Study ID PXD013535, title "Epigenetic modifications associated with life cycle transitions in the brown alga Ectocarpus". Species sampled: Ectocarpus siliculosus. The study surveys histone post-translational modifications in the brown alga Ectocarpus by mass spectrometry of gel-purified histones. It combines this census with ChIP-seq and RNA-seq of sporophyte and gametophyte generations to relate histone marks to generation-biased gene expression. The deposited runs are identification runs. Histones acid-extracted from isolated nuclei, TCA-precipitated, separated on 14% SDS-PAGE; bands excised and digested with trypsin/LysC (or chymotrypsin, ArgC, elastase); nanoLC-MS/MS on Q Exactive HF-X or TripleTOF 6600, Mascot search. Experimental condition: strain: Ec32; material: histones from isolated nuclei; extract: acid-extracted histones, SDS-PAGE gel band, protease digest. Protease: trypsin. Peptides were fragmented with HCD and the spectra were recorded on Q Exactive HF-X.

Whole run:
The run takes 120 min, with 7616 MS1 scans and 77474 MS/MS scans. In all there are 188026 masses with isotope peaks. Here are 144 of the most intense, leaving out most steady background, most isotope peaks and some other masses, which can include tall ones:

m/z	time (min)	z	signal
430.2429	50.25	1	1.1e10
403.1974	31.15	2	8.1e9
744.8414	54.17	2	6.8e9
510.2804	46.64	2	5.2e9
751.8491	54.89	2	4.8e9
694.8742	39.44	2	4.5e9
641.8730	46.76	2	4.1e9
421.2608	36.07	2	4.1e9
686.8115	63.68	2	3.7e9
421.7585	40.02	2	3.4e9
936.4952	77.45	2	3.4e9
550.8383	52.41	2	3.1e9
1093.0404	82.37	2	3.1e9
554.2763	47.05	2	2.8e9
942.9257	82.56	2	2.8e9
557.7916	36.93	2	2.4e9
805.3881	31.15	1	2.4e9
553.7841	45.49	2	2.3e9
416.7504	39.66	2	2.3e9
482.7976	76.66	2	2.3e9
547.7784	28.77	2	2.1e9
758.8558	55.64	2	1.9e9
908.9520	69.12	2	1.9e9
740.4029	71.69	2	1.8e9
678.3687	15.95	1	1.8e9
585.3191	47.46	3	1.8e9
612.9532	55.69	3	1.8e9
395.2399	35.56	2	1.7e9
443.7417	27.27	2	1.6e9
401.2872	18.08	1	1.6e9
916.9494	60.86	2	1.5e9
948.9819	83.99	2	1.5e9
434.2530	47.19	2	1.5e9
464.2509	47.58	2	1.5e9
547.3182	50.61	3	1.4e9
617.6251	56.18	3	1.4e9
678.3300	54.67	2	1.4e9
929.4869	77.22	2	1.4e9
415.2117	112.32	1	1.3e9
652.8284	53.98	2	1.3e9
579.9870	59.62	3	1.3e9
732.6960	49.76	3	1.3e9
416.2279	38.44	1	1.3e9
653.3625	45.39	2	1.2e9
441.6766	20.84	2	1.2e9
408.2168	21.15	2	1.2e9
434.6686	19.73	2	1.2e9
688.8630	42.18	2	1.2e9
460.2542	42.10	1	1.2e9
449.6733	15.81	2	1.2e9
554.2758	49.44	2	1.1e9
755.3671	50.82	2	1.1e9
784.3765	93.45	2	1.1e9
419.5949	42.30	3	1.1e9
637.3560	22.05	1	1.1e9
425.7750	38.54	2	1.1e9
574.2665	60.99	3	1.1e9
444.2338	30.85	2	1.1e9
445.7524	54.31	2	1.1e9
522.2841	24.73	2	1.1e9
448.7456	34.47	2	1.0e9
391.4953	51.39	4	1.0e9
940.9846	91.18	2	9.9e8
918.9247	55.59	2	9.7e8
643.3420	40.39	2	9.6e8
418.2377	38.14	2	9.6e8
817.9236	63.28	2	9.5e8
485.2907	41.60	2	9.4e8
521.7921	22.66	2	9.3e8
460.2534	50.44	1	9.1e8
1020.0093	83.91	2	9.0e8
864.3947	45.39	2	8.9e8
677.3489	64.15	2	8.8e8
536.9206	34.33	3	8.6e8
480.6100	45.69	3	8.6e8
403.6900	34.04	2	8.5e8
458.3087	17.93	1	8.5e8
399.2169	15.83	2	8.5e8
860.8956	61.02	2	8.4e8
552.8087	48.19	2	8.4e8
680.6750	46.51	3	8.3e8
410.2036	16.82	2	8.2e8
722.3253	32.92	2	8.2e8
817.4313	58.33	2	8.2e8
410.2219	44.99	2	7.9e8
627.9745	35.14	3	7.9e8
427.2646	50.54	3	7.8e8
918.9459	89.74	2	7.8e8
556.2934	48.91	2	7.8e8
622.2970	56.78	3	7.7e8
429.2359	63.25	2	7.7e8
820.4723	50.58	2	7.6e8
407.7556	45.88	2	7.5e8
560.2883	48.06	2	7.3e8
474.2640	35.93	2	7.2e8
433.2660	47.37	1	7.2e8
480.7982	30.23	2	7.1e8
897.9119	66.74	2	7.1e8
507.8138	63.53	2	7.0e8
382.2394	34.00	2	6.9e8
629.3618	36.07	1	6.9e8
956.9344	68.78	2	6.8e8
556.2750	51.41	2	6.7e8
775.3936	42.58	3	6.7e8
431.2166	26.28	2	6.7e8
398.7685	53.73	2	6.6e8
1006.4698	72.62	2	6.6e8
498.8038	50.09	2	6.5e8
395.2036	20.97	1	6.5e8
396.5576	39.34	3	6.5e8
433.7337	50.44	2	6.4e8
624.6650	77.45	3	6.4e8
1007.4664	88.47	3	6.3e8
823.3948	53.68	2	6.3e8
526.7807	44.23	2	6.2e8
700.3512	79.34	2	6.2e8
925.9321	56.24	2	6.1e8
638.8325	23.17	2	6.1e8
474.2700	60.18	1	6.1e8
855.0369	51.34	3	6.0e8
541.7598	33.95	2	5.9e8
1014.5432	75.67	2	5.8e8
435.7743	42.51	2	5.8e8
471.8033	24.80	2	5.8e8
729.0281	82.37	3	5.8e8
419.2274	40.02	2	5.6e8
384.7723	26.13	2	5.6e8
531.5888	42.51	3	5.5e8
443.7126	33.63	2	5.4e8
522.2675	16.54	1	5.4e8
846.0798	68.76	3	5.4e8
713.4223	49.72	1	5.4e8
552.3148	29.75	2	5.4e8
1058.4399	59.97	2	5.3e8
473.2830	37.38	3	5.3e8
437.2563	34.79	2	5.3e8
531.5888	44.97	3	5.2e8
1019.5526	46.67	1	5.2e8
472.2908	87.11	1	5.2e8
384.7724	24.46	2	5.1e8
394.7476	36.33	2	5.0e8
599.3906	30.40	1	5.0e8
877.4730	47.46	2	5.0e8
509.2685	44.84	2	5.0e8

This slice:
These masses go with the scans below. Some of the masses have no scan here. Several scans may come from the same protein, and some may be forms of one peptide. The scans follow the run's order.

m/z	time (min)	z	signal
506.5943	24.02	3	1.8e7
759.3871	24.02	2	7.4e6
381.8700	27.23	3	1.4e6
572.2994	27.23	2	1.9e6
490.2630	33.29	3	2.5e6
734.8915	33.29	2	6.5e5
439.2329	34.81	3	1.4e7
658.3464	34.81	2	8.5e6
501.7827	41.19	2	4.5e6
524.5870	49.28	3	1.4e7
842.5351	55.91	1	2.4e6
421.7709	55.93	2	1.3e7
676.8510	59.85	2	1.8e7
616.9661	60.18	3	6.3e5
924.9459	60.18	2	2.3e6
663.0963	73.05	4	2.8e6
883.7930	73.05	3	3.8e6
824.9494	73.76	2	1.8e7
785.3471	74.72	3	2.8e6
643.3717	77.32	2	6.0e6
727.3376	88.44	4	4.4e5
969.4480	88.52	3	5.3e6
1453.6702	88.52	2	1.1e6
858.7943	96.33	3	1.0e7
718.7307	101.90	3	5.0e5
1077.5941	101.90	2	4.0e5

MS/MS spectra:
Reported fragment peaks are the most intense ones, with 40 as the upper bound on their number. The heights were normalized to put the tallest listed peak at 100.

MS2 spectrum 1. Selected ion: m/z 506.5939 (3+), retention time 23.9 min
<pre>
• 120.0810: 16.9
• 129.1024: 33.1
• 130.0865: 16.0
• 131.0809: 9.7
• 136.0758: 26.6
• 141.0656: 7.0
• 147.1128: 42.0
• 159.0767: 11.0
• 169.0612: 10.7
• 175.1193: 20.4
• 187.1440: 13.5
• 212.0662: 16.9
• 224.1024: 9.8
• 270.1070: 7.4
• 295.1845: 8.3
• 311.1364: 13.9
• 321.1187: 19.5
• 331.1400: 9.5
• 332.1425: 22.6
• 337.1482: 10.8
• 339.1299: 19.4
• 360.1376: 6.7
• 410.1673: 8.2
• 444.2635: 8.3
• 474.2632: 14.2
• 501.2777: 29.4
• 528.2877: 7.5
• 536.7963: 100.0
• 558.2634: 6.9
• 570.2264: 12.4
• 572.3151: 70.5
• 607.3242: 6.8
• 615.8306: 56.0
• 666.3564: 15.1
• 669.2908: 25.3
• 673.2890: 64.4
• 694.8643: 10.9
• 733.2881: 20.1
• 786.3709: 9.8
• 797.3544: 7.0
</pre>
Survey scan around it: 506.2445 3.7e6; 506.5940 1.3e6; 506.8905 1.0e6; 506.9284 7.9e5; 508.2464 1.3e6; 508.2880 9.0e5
Top hit: EGTSAANSGLRPTTR
ID confidence: 99%
Could also be: n/a
Protein: Serine type protease, similar to Protease Do-like 1, chloroplast (Esi_0142_0050, D7FK95)
Ion assignments: y(10)^2 536.7963; y(11)^2 572.3151; y(12)^2 615.8306; y(9)^2 501.2777; y(1) 175.1193; y(13)^2 666.3564; y(4) 474.2632; a(2) 159.0767; y(14)^2 694.8643; b(2)-18 169.0612; y(10)-17^2 528.2877; b(3)-18 270.1070; y(12)-17^2 607.3242
Apparently also in the isolation window: TREGNDLYM[Oxidation]EM[Oxidation]K, 3+, precursor 506.89. Ions: y(1) 147.1128; b(5) 558.2634; y(4) 570.2264; b(6) 673.2890; y(5) 733.2881; b(7) 786.3709

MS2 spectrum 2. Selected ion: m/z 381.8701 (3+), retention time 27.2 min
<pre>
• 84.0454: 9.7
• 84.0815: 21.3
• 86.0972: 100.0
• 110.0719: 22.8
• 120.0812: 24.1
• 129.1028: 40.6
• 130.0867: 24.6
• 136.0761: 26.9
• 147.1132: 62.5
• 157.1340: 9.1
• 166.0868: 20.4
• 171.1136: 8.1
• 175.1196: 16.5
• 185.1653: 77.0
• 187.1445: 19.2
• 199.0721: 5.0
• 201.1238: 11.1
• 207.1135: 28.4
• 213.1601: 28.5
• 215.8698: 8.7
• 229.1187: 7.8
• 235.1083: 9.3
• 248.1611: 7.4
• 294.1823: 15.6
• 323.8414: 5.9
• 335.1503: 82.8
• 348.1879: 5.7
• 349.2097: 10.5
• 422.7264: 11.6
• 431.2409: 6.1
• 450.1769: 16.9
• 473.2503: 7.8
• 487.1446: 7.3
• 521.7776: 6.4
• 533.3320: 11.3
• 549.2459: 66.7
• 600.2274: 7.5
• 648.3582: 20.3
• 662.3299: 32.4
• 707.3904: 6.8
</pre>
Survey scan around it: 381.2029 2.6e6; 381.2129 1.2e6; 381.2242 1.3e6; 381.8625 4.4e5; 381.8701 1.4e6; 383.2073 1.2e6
Top hit: TPTHYIHFK
ID confidence: 99%
Could also be: n/a
Protein: Pirin (Esi_0025_0075, D7FTF8)
Ion assignments: L/I immonium 86.0972; y(1) 147.1132; y(1)-18 129.1028; Y immonium 136.0761; y(1)-17 130.0867; F immonium 120.0812; H immonium 110.0719; K-17 immonium 84.0815; y(2) 294.1823; y(6)^2 422.7264; a(2) 171.1136; y(7)^2 473.2503; y(5) 707.3904; y(8)^2 521.7776; y(3) 431.2409; y(8)^3 348.1879

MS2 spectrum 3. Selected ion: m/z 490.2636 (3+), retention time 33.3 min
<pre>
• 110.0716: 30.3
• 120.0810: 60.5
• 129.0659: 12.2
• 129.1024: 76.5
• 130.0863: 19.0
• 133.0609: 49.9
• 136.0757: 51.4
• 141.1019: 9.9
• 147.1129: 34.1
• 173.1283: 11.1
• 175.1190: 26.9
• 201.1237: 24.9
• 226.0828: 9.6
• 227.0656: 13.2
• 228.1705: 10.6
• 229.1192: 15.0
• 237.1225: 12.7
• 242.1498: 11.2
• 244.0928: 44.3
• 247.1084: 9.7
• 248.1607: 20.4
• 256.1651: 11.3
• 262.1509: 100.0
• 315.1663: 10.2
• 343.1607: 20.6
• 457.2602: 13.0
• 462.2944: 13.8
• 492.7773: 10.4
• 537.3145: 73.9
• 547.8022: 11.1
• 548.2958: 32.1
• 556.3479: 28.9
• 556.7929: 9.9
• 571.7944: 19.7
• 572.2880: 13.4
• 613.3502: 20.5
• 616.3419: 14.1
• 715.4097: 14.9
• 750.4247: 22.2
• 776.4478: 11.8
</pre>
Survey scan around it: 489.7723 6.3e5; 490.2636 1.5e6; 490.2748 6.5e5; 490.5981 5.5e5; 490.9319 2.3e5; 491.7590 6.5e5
Top hit: DQIQAHNTVTLTK
ID confidence: 99%
Could also be: n/a
Protein: Pirin (Esi_0025_0075, D7FTF8)
Ion assignments: y(1)-18 129.1024; b(2) 244.0928; y(1) 147.1129; y(10)-17^2 548.2958; H immonium 110.0716; y(11)^2 613.3502; y(2) 248.1607; y(1)-17 130.0863; y(4) 462.2944; b(2)-17 227.0656; y(8)^2 457.2602; y(7) 776.4478; y(10)-18^2 547.8022; y(9)^2 492.7773; internal NTV 315.1663; b(2)-18 226.0828

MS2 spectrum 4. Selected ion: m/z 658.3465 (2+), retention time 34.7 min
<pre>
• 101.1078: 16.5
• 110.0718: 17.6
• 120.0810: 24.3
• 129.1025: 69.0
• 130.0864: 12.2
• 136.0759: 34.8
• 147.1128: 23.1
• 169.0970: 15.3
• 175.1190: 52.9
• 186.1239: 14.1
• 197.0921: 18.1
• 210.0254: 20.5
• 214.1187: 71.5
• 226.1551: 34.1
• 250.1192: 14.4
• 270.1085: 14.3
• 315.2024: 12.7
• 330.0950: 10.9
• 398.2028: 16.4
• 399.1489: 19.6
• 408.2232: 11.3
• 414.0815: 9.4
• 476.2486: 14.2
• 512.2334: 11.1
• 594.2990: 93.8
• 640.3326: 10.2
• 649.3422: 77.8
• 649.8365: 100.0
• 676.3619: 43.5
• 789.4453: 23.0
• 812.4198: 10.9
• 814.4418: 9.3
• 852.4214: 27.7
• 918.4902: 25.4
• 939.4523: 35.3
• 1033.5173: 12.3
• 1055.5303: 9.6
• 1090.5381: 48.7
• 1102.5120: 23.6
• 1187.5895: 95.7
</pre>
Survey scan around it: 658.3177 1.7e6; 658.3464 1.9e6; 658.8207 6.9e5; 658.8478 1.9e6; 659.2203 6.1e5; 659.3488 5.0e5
Top hit: KPGDEISITAER
ID confidence: 99%
Could also be: n/a
Protein: Serine type protease, similar to Protease Do-like 1, chloroplast (Esi_0142_0050, D7FK95)
Ion assignments: precursor-17^2 649.8365; y(11) 1187.5895; y(11)^2 594.2990; precursor-18^2 649.3422; y(1) 175.1190; y(10) 1090.5381; y(6) 676.3619; b(2) 226.1551; y(8) 918.4902; y(7) 789.4453; internal PGDE 399.1489; a(1) 101.1078; b(4) 398.2028; internal PGD 270.1085; y(4) 476.2486; y(9) 1033.5173; internal PGDEI 512.2334; b(6) 640.3326
Apparently also in the isolation window: VNYSGTNTANFK, 2+, precursor 658.32. Ions: y(1) 147.1128; b(2) 214.1187; y(3) 408.2232; y(8) 852.4214; y(9) 939.4523; y(10) 1102.5120

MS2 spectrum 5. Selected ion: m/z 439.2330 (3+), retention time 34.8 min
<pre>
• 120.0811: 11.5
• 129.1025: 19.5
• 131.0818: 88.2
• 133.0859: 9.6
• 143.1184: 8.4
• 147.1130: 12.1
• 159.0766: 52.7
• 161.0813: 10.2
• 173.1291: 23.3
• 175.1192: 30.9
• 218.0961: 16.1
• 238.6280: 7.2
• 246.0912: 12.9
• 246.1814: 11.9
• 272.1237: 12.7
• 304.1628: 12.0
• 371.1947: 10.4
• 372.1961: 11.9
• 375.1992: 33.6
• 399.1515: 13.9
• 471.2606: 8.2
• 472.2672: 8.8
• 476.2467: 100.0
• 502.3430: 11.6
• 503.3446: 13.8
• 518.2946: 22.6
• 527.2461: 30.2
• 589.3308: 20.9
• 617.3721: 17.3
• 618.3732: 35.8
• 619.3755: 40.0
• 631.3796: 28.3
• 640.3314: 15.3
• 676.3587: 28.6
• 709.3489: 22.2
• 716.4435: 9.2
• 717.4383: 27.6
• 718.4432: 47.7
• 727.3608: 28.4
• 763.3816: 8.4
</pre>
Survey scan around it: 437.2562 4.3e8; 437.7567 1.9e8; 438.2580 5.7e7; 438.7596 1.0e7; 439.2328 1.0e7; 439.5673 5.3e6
Same neutral mass as scan 4, at another charge and at about the same time. The peaks in common include that scan's b(6), y(1), y(4) and y(6).
Top hit: KPGDEISITAER
ID confidence: 99%
Could also be: n/a
Protein: Serine type protease, similar to Protease Do-like 1, chloroplast (Esi_0142_0050, D7FK95)
Ion assignments: y(4) 476.2467; y(3) 375.1992; y(1) 175.1192; b(5) 527.2461; y(6) 676.3587; b(7) 727.3608; b(7)-18 709.3489; y(5) 589.3308; b(6) 640.3314; internal PGDE 399.1515; y(2) 304.1628; b(3)-18^2 133.0859; y(4)^2 238.6280

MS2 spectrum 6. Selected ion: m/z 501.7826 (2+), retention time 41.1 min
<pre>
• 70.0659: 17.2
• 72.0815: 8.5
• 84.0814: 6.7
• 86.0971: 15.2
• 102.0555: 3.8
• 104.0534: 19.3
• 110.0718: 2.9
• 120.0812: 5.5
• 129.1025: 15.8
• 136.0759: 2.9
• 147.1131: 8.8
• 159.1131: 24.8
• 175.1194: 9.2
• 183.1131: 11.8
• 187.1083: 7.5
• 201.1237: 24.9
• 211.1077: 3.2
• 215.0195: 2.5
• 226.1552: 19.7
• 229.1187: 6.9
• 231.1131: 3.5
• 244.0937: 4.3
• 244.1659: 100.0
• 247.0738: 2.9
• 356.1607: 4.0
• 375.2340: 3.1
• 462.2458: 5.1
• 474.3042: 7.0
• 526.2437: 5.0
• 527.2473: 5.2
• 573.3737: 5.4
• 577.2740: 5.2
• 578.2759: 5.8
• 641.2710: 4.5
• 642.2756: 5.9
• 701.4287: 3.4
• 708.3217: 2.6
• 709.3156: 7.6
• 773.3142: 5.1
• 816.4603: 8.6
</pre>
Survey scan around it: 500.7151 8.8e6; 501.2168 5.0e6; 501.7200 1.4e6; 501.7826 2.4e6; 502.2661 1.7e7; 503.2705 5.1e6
Top hit: SVDQVVLSR
ID confidence: 99%
Could also be: n/a
Protein: Pirin (Esi_0025_0075, D7FTF8)
Ion assignments: a(2) 159.1131; L/I immonium 86.0971; y(1) 175.1194; y(7) 816.4603; V immonium 72.0815; b(2) 187.1083; y(4) 474.3042; y(5) 573.3737; y(6) 701.4287; y(3) 375.2340

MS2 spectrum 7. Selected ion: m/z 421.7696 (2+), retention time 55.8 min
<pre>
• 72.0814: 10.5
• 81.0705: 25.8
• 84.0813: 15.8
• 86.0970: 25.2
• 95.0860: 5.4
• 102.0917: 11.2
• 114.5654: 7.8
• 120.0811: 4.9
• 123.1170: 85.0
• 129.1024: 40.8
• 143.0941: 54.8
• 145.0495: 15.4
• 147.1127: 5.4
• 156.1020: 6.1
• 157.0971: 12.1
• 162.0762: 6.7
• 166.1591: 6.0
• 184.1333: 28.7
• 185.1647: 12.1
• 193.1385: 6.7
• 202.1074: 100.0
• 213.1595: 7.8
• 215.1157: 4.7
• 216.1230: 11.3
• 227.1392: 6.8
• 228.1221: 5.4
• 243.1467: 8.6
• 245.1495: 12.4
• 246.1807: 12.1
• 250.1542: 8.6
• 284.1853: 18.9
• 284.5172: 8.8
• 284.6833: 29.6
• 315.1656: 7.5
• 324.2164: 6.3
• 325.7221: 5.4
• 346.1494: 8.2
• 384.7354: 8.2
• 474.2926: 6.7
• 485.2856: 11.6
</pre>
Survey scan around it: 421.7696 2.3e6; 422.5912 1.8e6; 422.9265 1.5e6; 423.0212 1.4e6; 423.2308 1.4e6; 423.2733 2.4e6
Top hit: GVLVLDVK
ID confidence: 99%
Could also be: n/a
Protein: Serine type protease, similar to Protease Do-like 1, chloroplast (Esi_0142_0050, D7FK95)
Ion assignments: a(2) 129.1024; L/I immonium 86.0970; K-17 immonium 84.0813; y(2) 246.1807; b(2) 157.0971; V immonium 72.0814; y(4) 474.2926; y(1) 147.1127

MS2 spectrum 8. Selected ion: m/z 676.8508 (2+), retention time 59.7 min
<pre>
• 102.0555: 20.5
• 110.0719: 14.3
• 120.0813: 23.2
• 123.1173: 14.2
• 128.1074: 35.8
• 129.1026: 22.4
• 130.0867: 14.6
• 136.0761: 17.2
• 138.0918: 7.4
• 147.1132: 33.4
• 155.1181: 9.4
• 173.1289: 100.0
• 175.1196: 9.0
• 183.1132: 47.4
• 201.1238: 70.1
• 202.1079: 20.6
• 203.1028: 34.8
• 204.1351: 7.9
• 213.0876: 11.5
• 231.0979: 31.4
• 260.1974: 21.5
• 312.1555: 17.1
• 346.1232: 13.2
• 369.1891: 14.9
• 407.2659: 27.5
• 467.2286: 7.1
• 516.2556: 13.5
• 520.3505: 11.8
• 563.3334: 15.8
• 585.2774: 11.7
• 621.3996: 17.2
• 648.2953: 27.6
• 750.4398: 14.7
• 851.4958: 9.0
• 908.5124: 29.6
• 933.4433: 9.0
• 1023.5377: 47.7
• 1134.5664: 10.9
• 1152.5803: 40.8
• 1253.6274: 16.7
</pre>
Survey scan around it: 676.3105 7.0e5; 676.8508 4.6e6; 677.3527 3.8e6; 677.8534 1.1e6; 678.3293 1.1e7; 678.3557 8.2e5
Top hit: VTEDGTETLFLK
ID confidence: 99%
Could also be: n/a
Protein: Serine type protease, similar to Protease Do-like 1, chloroplast (Esi_0142_0050, D7FK95)
Ion assignments: a(2) 173.1289; b(2) 201.1238; y(9) 1023.5377; b(2)-18 183.1132; y(10) 1152.5803; internal TE-28 203.1028; y(1) 147.1132; internal TE 231.0979; y(8) 908.5124; y(3) 407.2659; F immonium 120.0813; y(1)-18 129.1026; y(2) 260.1974; E immonium 102.0555; y(5) 621.3996; b(3)-18 312.1555; y(11) 1253.6274; y(6) 750.4398; y(1)-17 130.0867; internal TED 346.1232; y(4) 520.3505; internal TE-18 213.0876; y(10)-18 1134.5664; y(7) 851.4958

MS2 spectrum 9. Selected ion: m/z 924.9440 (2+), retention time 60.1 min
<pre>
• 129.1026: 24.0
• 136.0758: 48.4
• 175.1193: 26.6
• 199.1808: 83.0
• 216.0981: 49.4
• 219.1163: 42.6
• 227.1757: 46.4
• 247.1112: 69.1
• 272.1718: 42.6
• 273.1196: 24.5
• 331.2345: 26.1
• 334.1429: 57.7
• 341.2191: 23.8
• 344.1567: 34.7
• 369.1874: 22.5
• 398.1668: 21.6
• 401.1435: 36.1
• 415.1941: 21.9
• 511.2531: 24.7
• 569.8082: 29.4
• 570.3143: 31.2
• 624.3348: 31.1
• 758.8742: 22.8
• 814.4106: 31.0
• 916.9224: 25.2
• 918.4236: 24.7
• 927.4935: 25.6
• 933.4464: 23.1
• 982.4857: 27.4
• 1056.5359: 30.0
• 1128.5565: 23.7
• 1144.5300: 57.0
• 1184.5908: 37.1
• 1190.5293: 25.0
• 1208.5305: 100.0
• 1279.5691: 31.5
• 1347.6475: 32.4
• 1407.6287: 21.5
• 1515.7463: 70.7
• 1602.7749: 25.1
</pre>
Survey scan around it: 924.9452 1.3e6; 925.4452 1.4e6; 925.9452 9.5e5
Top hit: M[Oxidation]VSPAYQELNADEIPR
ID confidence: 99%
Could also be: n/a
Protein: Pirin (Esi_0025_0075, D7FTF8)
Ion assignments: y(13) 1515.7463; b(2) 247.1112; b(3) 334.1429; Y immonium 136.0758; a(2) 219.1163; y(2) 272.1718; y(10) 1184.5908; y(11) 1347.6475; y(7) 814.4106; y(9) 1056.5359; y(1) 175.1193; y(8) 927.4935; y(14) 1602.7749

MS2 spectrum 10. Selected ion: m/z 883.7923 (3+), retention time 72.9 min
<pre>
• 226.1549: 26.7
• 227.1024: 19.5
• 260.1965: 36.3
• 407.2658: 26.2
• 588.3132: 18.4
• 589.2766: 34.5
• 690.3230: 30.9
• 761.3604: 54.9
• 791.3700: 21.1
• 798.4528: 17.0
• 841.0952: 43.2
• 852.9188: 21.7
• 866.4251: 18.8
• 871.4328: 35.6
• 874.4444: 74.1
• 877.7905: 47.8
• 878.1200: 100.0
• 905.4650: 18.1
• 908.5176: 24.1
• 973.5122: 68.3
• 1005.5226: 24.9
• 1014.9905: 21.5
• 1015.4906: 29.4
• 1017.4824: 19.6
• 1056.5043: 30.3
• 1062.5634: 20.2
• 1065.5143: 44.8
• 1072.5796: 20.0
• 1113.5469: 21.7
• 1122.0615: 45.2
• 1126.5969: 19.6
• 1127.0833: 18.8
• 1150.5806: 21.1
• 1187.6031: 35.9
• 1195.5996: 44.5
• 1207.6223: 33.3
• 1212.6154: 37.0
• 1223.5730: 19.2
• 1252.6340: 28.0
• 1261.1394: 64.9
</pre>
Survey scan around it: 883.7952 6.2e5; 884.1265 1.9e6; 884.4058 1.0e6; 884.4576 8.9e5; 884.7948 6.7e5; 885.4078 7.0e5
Compared with scan 8, the neutral mass is about 1296.67 Da heavier. Recurring here: that scan's y(2), y(3) and y(8).
Top hit: KPGDEISITAERVTEDGTETLFLK
ID confidence: 90%
Could also be: n/a
Protein: Serine type protease, similar to Protease Do-like 1, chloroplast (Esi_0142_0050, D7FK95)
Ion assignments: precursor-17^3 878.1200; y(23)^2 1261.1394; precursor-18^3 877.7905; b(21)^2 1122.0615; b(20)^2 1065.5143; b(22)^2 1195.5996; y(23)^3 841.0952; y(22)^2 1212.6154; y(2) 260.1965; b(16)^2 871.4328; b(20)-18^2 1056.5043; b(19)^2+i 1015.4906; y(23)-17^2 1252.6340; b(2) 226.1549; y(3) 407.2658; y(18)^2 1005.5226; y(8) 908.5176; b(21)-17^2 1113.5469; b(19)^2 1014.9905; y(20)^2 1126.5969; y(16)^2 905.4650

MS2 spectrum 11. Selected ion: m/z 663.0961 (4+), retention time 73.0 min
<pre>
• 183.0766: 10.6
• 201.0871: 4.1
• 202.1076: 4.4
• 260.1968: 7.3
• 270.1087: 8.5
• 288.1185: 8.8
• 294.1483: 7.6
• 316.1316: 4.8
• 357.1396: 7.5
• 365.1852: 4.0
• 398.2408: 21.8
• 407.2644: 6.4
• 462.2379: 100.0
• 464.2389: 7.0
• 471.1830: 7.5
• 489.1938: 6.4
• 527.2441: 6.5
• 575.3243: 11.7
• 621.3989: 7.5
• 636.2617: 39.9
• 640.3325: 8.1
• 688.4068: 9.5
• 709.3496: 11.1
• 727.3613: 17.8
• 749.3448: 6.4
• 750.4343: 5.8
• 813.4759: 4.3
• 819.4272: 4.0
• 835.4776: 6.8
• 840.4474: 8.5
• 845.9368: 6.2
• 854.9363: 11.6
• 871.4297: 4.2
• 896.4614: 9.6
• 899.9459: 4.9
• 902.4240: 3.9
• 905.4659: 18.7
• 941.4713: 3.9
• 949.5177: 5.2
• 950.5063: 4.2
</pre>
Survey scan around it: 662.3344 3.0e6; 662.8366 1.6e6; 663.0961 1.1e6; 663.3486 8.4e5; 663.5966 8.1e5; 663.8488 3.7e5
The same neutral mass as scan 10, at another charge and at about the same time. The peaks in common include that scan's b(16)^2, y(2), y(3) and y(16)^2.
Top hit: KPGDEISITAERVTEDGTETLFLK
ID confidence: 99%
Could also be: n/a
Protein: Serine type protease, similar to Protease Do-like 1, chloroplast (Esi_0142_0050, D7FK95)
Ion assignments: b(9)-18^2 462.2379; y(16)^2 905.4659; b(7) 727.3613; y(15)^2 854.9363; b(7)-18 709.3496; internal AE-18 183.0766; y(16)-18^2 896.4614; internal GTE 288.1185; internal PGD 270.1087; b(8) 840.4474; b(6) 640.3325; y(5) 621.3989; y(2) 260.1968; b(5) 527.2441; y(3) 407.2644; y(15)-18^2 845.9368; y(6) 750.4343; b(17)^2 899.9459; b(16)^2 871.4297; internal AE 201.0871; y(14)^2 819.4272; b(18)-18^2 941.4713

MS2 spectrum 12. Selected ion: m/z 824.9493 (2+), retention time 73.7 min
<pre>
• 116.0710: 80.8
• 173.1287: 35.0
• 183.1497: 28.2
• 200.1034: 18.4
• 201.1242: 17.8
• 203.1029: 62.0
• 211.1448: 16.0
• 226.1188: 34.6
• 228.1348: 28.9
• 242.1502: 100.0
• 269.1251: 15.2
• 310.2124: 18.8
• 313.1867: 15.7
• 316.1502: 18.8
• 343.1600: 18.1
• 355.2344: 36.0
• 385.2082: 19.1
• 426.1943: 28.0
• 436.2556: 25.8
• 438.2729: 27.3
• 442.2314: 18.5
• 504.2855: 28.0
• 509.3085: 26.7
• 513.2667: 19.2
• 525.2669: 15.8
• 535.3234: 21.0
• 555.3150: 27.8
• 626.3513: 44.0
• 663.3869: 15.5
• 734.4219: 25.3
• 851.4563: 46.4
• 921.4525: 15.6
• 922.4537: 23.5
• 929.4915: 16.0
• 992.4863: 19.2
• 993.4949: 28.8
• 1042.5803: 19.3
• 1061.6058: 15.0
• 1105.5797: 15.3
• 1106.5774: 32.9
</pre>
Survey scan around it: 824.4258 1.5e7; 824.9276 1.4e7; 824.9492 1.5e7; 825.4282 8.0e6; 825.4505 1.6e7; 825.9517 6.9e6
Top hit: IQLAEAPQPIVQASSP
ID confidence: 99%
Could also be: n/a
Protein: Serine type protease, similar to Protease Do-like 1, chloroplast (Esi_0142_0050, D7FK95)
Ion assignments: b(2) 242.1502; y(1) 116.0710; y(2) 203.1029; b(8) 851.4563; b(6) 626.3513; b(3) 355.2344; b(5) 555.3150; internal QPIV 438.2729; internal PIVQA 509.3085; internal PQPI 436.2556; internal PQPIV 535.3234; internal LAEA 385.2082; internal PIV 310.2124; internal QLAE 442.2314; y(4)-18 343.1600; internal QLA 313.1867; internal PQPIVQ 663.3869; b(10) 1061.6058
Apparently also in the isolation window: TVDAGVLAAMTNPM[Oxidation]LK, 2+, precursor 824.43. Ions: b(2) 201.1242; b(3) 316.1502; y(4) 504.2855; y(8) 921.4525; y(9) 992.4863; y(10) 1105.5797

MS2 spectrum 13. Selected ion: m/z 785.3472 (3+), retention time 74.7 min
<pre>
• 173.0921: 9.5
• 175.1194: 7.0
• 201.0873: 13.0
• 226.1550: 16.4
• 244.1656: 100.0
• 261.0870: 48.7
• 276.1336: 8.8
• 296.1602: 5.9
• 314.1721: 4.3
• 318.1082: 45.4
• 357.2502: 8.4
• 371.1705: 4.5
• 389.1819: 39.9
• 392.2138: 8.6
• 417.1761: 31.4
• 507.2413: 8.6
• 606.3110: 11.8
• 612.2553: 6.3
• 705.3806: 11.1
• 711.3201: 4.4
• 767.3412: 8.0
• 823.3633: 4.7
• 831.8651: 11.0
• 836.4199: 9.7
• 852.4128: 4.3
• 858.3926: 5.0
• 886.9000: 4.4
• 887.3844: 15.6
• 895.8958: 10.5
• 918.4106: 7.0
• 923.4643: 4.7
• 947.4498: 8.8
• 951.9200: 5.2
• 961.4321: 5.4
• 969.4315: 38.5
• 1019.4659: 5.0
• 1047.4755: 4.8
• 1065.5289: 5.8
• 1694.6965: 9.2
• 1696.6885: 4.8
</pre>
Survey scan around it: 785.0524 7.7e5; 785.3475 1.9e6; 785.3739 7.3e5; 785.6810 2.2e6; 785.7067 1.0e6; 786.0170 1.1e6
Top hit: none found
A peptide near this m/z would explain some peaks: EALM[Oxidation]TTVHAM[Oxidation]TATQMVVDGTSK, 3+, precursor 785.37. Ions: b(2) 201.0873; b(3) 314.1721; y(4) 392.2138; y(5) 507.2413; y(6) 606.3110; y(7) 705.3806; y(8) 836.4199; y(10) 1065.5289

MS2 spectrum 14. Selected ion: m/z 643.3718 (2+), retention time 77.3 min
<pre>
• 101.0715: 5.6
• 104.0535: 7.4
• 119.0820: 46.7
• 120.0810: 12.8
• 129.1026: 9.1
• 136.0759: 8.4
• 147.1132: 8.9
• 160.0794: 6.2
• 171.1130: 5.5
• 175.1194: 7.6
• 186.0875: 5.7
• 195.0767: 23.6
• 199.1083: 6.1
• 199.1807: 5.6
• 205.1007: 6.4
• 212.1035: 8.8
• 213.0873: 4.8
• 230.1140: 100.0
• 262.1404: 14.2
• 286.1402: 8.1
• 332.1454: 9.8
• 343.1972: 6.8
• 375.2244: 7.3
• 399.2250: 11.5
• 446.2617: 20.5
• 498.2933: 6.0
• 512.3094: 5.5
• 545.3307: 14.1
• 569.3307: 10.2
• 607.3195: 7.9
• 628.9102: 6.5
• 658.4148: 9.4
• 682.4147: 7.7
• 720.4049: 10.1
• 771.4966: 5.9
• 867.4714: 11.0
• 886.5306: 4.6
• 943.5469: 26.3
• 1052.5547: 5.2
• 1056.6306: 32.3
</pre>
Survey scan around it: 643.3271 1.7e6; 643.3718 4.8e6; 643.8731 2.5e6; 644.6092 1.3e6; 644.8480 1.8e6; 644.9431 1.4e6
Top hit: TQLGDIIVAIDK
ID confidence: 99%
Could also be: n/a
Protein: Serine type protease, similar to Protease Do-like 1, chloroplast (Esi_0142_0050, D7FK95)
Ion assignments: b(2) 230.1140; y(10) 1056.6306; y(9) 943.5469; y(4) 446.2617; y(2) 262.1404; y(5) 545.3307; internal LGDI 399.2250; y(6) 658.4148; y(1)-18 129.1026; y(1) 147.1132; b(2)-18 212.1035; internal LGD 286.1402; y(3) 375.2244; b(3) 343.1972; y(7) 771.4966; Q immonium 101.0715; internal LG 171.1130; b(2)-17 213.0873; y(8) 886.5306
Apparently also in the isolation window: MTNAFLEFVGR, 2+, precursor 642.82. Ions: y(1) 175.1194; y(5) 607.3195; y(6) 720.4049; y(7) 867.4714; y(9) 1052.5547

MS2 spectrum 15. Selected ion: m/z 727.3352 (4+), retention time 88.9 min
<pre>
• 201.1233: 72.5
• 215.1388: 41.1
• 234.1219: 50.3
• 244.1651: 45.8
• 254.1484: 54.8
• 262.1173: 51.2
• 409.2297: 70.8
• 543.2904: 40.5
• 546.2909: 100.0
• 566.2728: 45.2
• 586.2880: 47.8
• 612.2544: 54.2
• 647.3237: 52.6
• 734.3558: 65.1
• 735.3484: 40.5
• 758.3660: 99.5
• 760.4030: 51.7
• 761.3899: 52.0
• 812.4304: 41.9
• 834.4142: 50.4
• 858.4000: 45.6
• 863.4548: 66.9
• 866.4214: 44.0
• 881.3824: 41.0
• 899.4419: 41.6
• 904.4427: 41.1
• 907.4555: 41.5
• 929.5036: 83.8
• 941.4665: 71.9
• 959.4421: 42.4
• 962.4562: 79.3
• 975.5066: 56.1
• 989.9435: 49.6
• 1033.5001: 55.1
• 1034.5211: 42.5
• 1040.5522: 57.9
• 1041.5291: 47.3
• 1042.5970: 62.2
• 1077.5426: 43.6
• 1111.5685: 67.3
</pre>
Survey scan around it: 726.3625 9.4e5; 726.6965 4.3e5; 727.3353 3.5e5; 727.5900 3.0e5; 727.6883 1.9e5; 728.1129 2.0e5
Top hit: NFDPFLM[Oxidation]LDEFDVATTAGFPDHPHR at M+1
ID confidence: 85%
Could also be: something else (15%)
Protein: Pirin (Esi_0025_0075, D7FTF8)
Ion assignments: y(4) 546.2909; y(6) 758.3660; y(8) 962.4562; y(3) 409.2297; b(6) 734.3558; y(9) 1033.5001; b(2) 262.1173; a(2) 234.1219; b(7) 881.3824

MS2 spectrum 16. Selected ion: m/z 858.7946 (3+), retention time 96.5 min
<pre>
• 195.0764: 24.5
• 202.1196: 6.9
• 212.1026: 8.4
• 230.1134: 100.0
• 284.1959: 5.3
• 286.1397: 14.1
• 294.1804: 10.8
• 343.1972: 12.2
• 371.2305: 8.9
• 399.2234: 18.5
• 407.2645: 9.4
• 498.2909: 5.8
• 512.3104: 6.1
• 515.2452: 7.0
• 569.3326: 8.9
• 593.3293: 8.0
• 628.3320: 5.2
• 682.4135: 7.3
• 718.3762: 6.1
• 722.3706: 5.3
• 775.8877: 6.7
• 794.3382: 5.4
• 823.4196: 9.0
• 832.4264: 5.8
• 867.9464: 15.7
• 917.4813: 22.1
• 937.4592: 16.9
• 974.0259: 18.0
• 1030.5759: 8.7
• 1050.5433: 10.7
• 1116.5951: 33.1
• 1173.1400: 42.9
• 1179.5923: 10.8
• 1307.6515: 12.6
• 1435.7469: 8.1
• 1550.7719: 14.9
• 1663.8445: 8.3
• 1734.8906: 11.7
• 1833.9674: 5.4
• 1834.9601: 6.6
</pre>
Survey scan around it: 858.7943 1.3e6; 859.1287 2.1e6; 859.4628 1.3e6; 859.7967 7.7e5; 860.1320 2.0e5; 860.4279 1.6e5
Compared with scan 14, the neutral mass is about 1288.63 Da heavier. Shared peaks include that scan's b(2) and b(3). Moved by the same mass: that scan's y(1) to 1435.7469 (y(12) here), y(2) to 1550.7719 (y(13) here), y(3) to 1663.8445 (y(14) here), y(4) to 1734.8906 (y(15) here), y(5) to 1833.9674 (y(16) here).
Top hit: TQLGDIIVAIDKQEINTEADLFK
ID confidence: 99%
Could also be: n/a
Protein: Serine type protease, similar to Protease Do-like 1, chloroplast (Esi_0142_0050, D7FK95)
Ion assignments: b(2) 230.1134; y(21)^2 1173.1400; y(20)^2 1116.5951; y(16)^2 917.4813; internal LGDI 399.2234; y(17)^2 974.0259; y(8) 937.4592; y(15)^2 867.9464; y(13) 1550.7719; internal LGD 286.1397; y(11) 1307.6515; b(3) 343.1972; y(15) 1734.8906; y(2) 294.1804; y(10) 1179.5923; y(9) 1050.5433; y(3) 407.2645; y(7) 823.4196; y(18)^2 1030.5759; b(2)-18 212.1026; y(14) 1663.8445; y(12) 1435.7469; y(5) 593.3293; b(5) 515.2452; a(2) 202.1196; y(13)^2 775.8877; y(16)+i 1834.9601; y(12)^2 718.3762; y(14)^2 832.4264; y(16) 1833.9674; internal IVA 284.1959; y(6) 722.3706; b(6) 628.3320

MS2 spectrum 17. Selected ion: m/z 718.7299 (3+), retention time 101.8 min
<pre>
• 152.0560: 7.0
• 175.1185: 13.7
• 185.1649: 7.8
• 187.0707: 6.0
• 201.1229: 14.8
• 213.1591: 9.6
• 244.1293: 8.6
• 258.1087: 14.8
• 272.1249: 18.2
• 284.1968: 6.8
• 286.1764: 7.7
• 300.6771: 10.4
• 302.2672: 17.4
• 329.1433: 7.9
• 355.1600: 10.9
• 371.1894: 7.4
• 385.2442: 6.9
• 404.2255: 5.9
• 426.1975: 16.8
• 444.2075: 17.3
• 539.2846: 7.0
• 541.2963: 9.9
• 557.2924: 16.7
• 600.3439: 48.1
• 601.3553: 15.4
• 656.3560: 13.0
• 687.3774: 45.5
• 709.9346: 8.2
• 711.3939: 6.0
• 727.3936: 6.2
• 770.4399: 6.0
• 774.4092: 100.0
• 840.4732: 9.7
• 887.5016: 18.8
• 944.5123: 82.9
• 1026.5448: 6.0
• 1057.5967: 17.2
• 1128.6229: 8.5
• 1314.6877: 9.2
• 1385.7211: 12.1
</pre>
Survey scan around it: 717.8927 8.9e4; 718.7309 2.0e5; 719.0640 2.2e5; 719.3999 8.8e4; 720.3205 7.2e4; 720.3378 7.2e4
Top hit: DGVTAIVIAGEALGISSPVQTR
ID confidence: 99%
Could also be: n/a
Protein: Pirin (Esi_0025_0075, D7FTF8)
Ion assignments: y(7) 774.4092; y(9) 944.5123; y(5) 600.3439; y(6) 687.3774; y(8) 887.5016; b(3) 272.1249; b(5) 444.2075; y(10) 1057.5967; b(5)-18 426.1975; b(6) 557.2924; internal VT 201.1229; internal AGE 258.1087; y(1) 175.1185; b(7) 656.3560; y(14) 1385.7211; b(4)-18 355.1600; y(5)^2 300.6771; b(9) 840.4732; internal IV 213.1591; y(13) 1314.6877; a(3) 244.1293; y(11) 1128.6229; internal AGEA 329.1433; internal IV-28 185.1649; internal TAI 286.1764; internal IAGE 371.1894; b(6)-18 539.2846; internal VTAI 385.2442; internal AIV 284.1968; b(11) 1026.5448; internal GE 187.0707; y(3) 404.2255

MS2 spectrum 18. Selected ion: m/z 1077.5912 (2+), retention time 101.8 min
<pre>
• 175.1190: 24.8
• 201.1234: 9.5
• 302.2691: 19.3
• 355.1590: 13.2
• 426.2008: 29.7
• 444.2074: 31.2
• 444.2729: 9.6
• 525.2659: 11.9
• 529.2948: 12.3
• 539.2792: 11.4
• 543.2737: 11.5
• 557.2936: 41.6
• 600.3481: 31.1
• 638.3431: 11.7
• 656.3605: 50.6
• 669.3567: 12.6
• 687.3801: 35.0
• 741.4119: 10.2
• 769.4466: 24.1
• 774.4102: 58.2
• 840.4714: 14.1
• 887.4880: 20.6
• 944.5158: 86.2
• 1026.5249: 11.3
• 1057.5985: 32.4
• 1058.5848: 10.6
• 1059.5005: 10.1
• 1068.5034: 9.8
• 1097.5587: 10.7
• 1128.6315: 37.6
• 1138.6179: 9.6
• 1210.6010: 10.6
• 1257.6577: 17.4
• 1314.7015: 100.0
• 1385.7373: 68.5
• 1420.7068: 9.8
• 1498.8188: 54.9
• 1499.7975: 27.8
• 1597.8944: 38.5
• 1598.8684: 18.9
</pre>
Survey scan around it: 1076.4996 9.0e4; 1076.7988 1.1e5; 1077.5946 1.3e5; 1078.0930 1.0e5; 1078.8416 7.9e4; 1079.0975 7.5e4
The same neutral mass as scan 17, in a different charge state and at about the same time. The peaks in common include scan 17's y(6), y(7), y(8), y(9), y(10), y(11), y(13) and y(14).
Top hit: DGVTAIVIAGEALGISSPVQTR
ID confidence: 99%
Could also be: n/a
Protein: Pirin (Esi_0025_0075, D7FTF8)
Ion assignments: y(13) 1314.7015; y(9) 944.5158; y(14) 1385.7373; y(7) 774.4102; y(15) 1498.8188; b(7) 656.3605; b(6) 557.2936; y(16) 1597.8944; y(11) 1128.6315; y(6) 687.3801; y(10) 1057.5985; b(5) 444.2074; y(5) 600.3481; b(5)-18 426.2008; y(1) 175.1190; b(8) 769.4466; y(8) 887.4880; b(9) 840.4714; b(4)-18 355.1590; a(6) 529.2948; b(7)-18 638.3431; b(6)-18 539.2792; internal VT 201.1234

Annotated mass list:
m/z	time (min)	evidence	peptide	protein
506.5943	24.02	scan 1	EGTSAANSGLRPTTR	Serine type protease, similar to Protease Do-like 1, chloroplast (D7FK95)
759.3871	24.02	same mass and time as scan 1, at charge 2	EGTSAANSGLRPTTR	Serine type protease, similar to Protease Do-like 1, chloroplast (D7FK95)
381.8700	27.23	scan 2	TPTHYIHFK	Pirin (D7FTF8)
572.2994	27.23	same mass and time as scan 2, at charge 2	TPTHYIHFK	Pirin (D7FTF8)
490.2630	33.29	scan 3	DQIQAHNTVTLTK	Pirin (D7FTF8)
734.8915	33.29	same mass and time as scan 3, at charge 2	DQIQAHNTVTLTK	Pirin (D7FTF8)
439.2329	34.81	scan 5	KPGDEISITAER	Serine type protease, similar to Protease Do-like 1, chloroplast (D7FK95)
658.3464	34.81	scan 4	KPGDEISITAER	Serine type protease, similar to Protease Do-like 1, chloroplast (D7FK95)
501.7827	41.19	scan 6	SVDQVVLSR	Pirin (D7FTF8)
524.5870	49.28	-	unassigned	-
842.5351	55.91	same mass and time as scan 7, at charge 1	GVLVLDVK	Serine type protease, similar to Protease Do-like 1, chloroplast (D7FK95)
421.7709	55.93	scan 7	GVLVLDVK	Serine type protease, similar to Protease Do-like 1, chloroplast (D7FK95)
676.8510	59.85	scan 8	VTEDGTETLFLK	Serine type protease, similar to Protease Do-like 1, chloroplast (D7FK95)
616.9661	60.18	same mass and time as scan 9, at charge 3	M[Oxidation]VSPAYQELNADEIPR	Pirin (D7FTF8)
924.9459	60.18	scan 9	M[Oxidation]VSPAYQELNADEIPR	Pirin (D7FTF8)
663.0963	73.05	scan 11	KPGDEISITAERVTEDGTETLFLK	Serine type protease, similar to Protease Do-like 1, chloroplast (D7FK95)
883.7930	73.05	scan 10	KPGDEISITAERVTEDGTETLFLK	Serine type protease, similar to Protease Do-like 1, chloroplast (D7FK95)
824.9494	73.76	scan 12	IQLAEAPQPIVQASSP	Serine type protease, similar to Protease Do-like 1, chloroplast (D7FK95)
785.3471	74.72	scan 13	unassigned	-
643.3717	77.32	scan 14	TQLGDIIVAIDK	Serine type protease, similar to Protease Do-like 1, chloroplast (D7FK95)
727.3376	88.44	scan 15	NFDPFLM[Oxidation]LDEFDVATTAGFPDHPHR at M+1	Pirin (D7FTF8)
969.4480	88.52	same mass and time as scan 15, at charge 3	NFDPFLM[Oxidation]LDEFDVATTAGFPDHPHR at M+1	Pirin (D7FTF8)
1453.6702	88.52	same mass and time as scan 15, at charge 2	NFDPFLM[Oxidation]LDEFDVATTAGFPDHPHR at M+1	Pirin (D7FTF8)
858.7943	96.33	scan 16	TQLGDIIVAIDKQEINTEADLFK	Serine type protease, similar to Protease Do-like 1, chloroplast (D7FK95)
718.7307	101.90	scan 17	DGVTAIVIAGEALGISSPVQTR	Pirin (D7FTF8)
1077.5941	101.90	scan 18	DGVTAIVIAGEALGISSPVQTR	Pirin (D7FTF8)

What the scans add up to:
- Scans 1, 4, 5, 7, 8, 10, 11, 12, 14 and 16: 8 peptides of Serine type protease, similar to Protease Do-like 1, chloroplast (Esi_0142_0050, D7FK95). These scans cover residues 307-352 and 358-397 of its 397 residues.
- Scans 2, 3, 6, 9, 15, 17 and 18: 6 peptides of Pirin (Esi_0025_0075, D7FTF8). These scans cover residues 11-19, 40-64, 130-145, 149-179 and 215-227 of its 304 residues.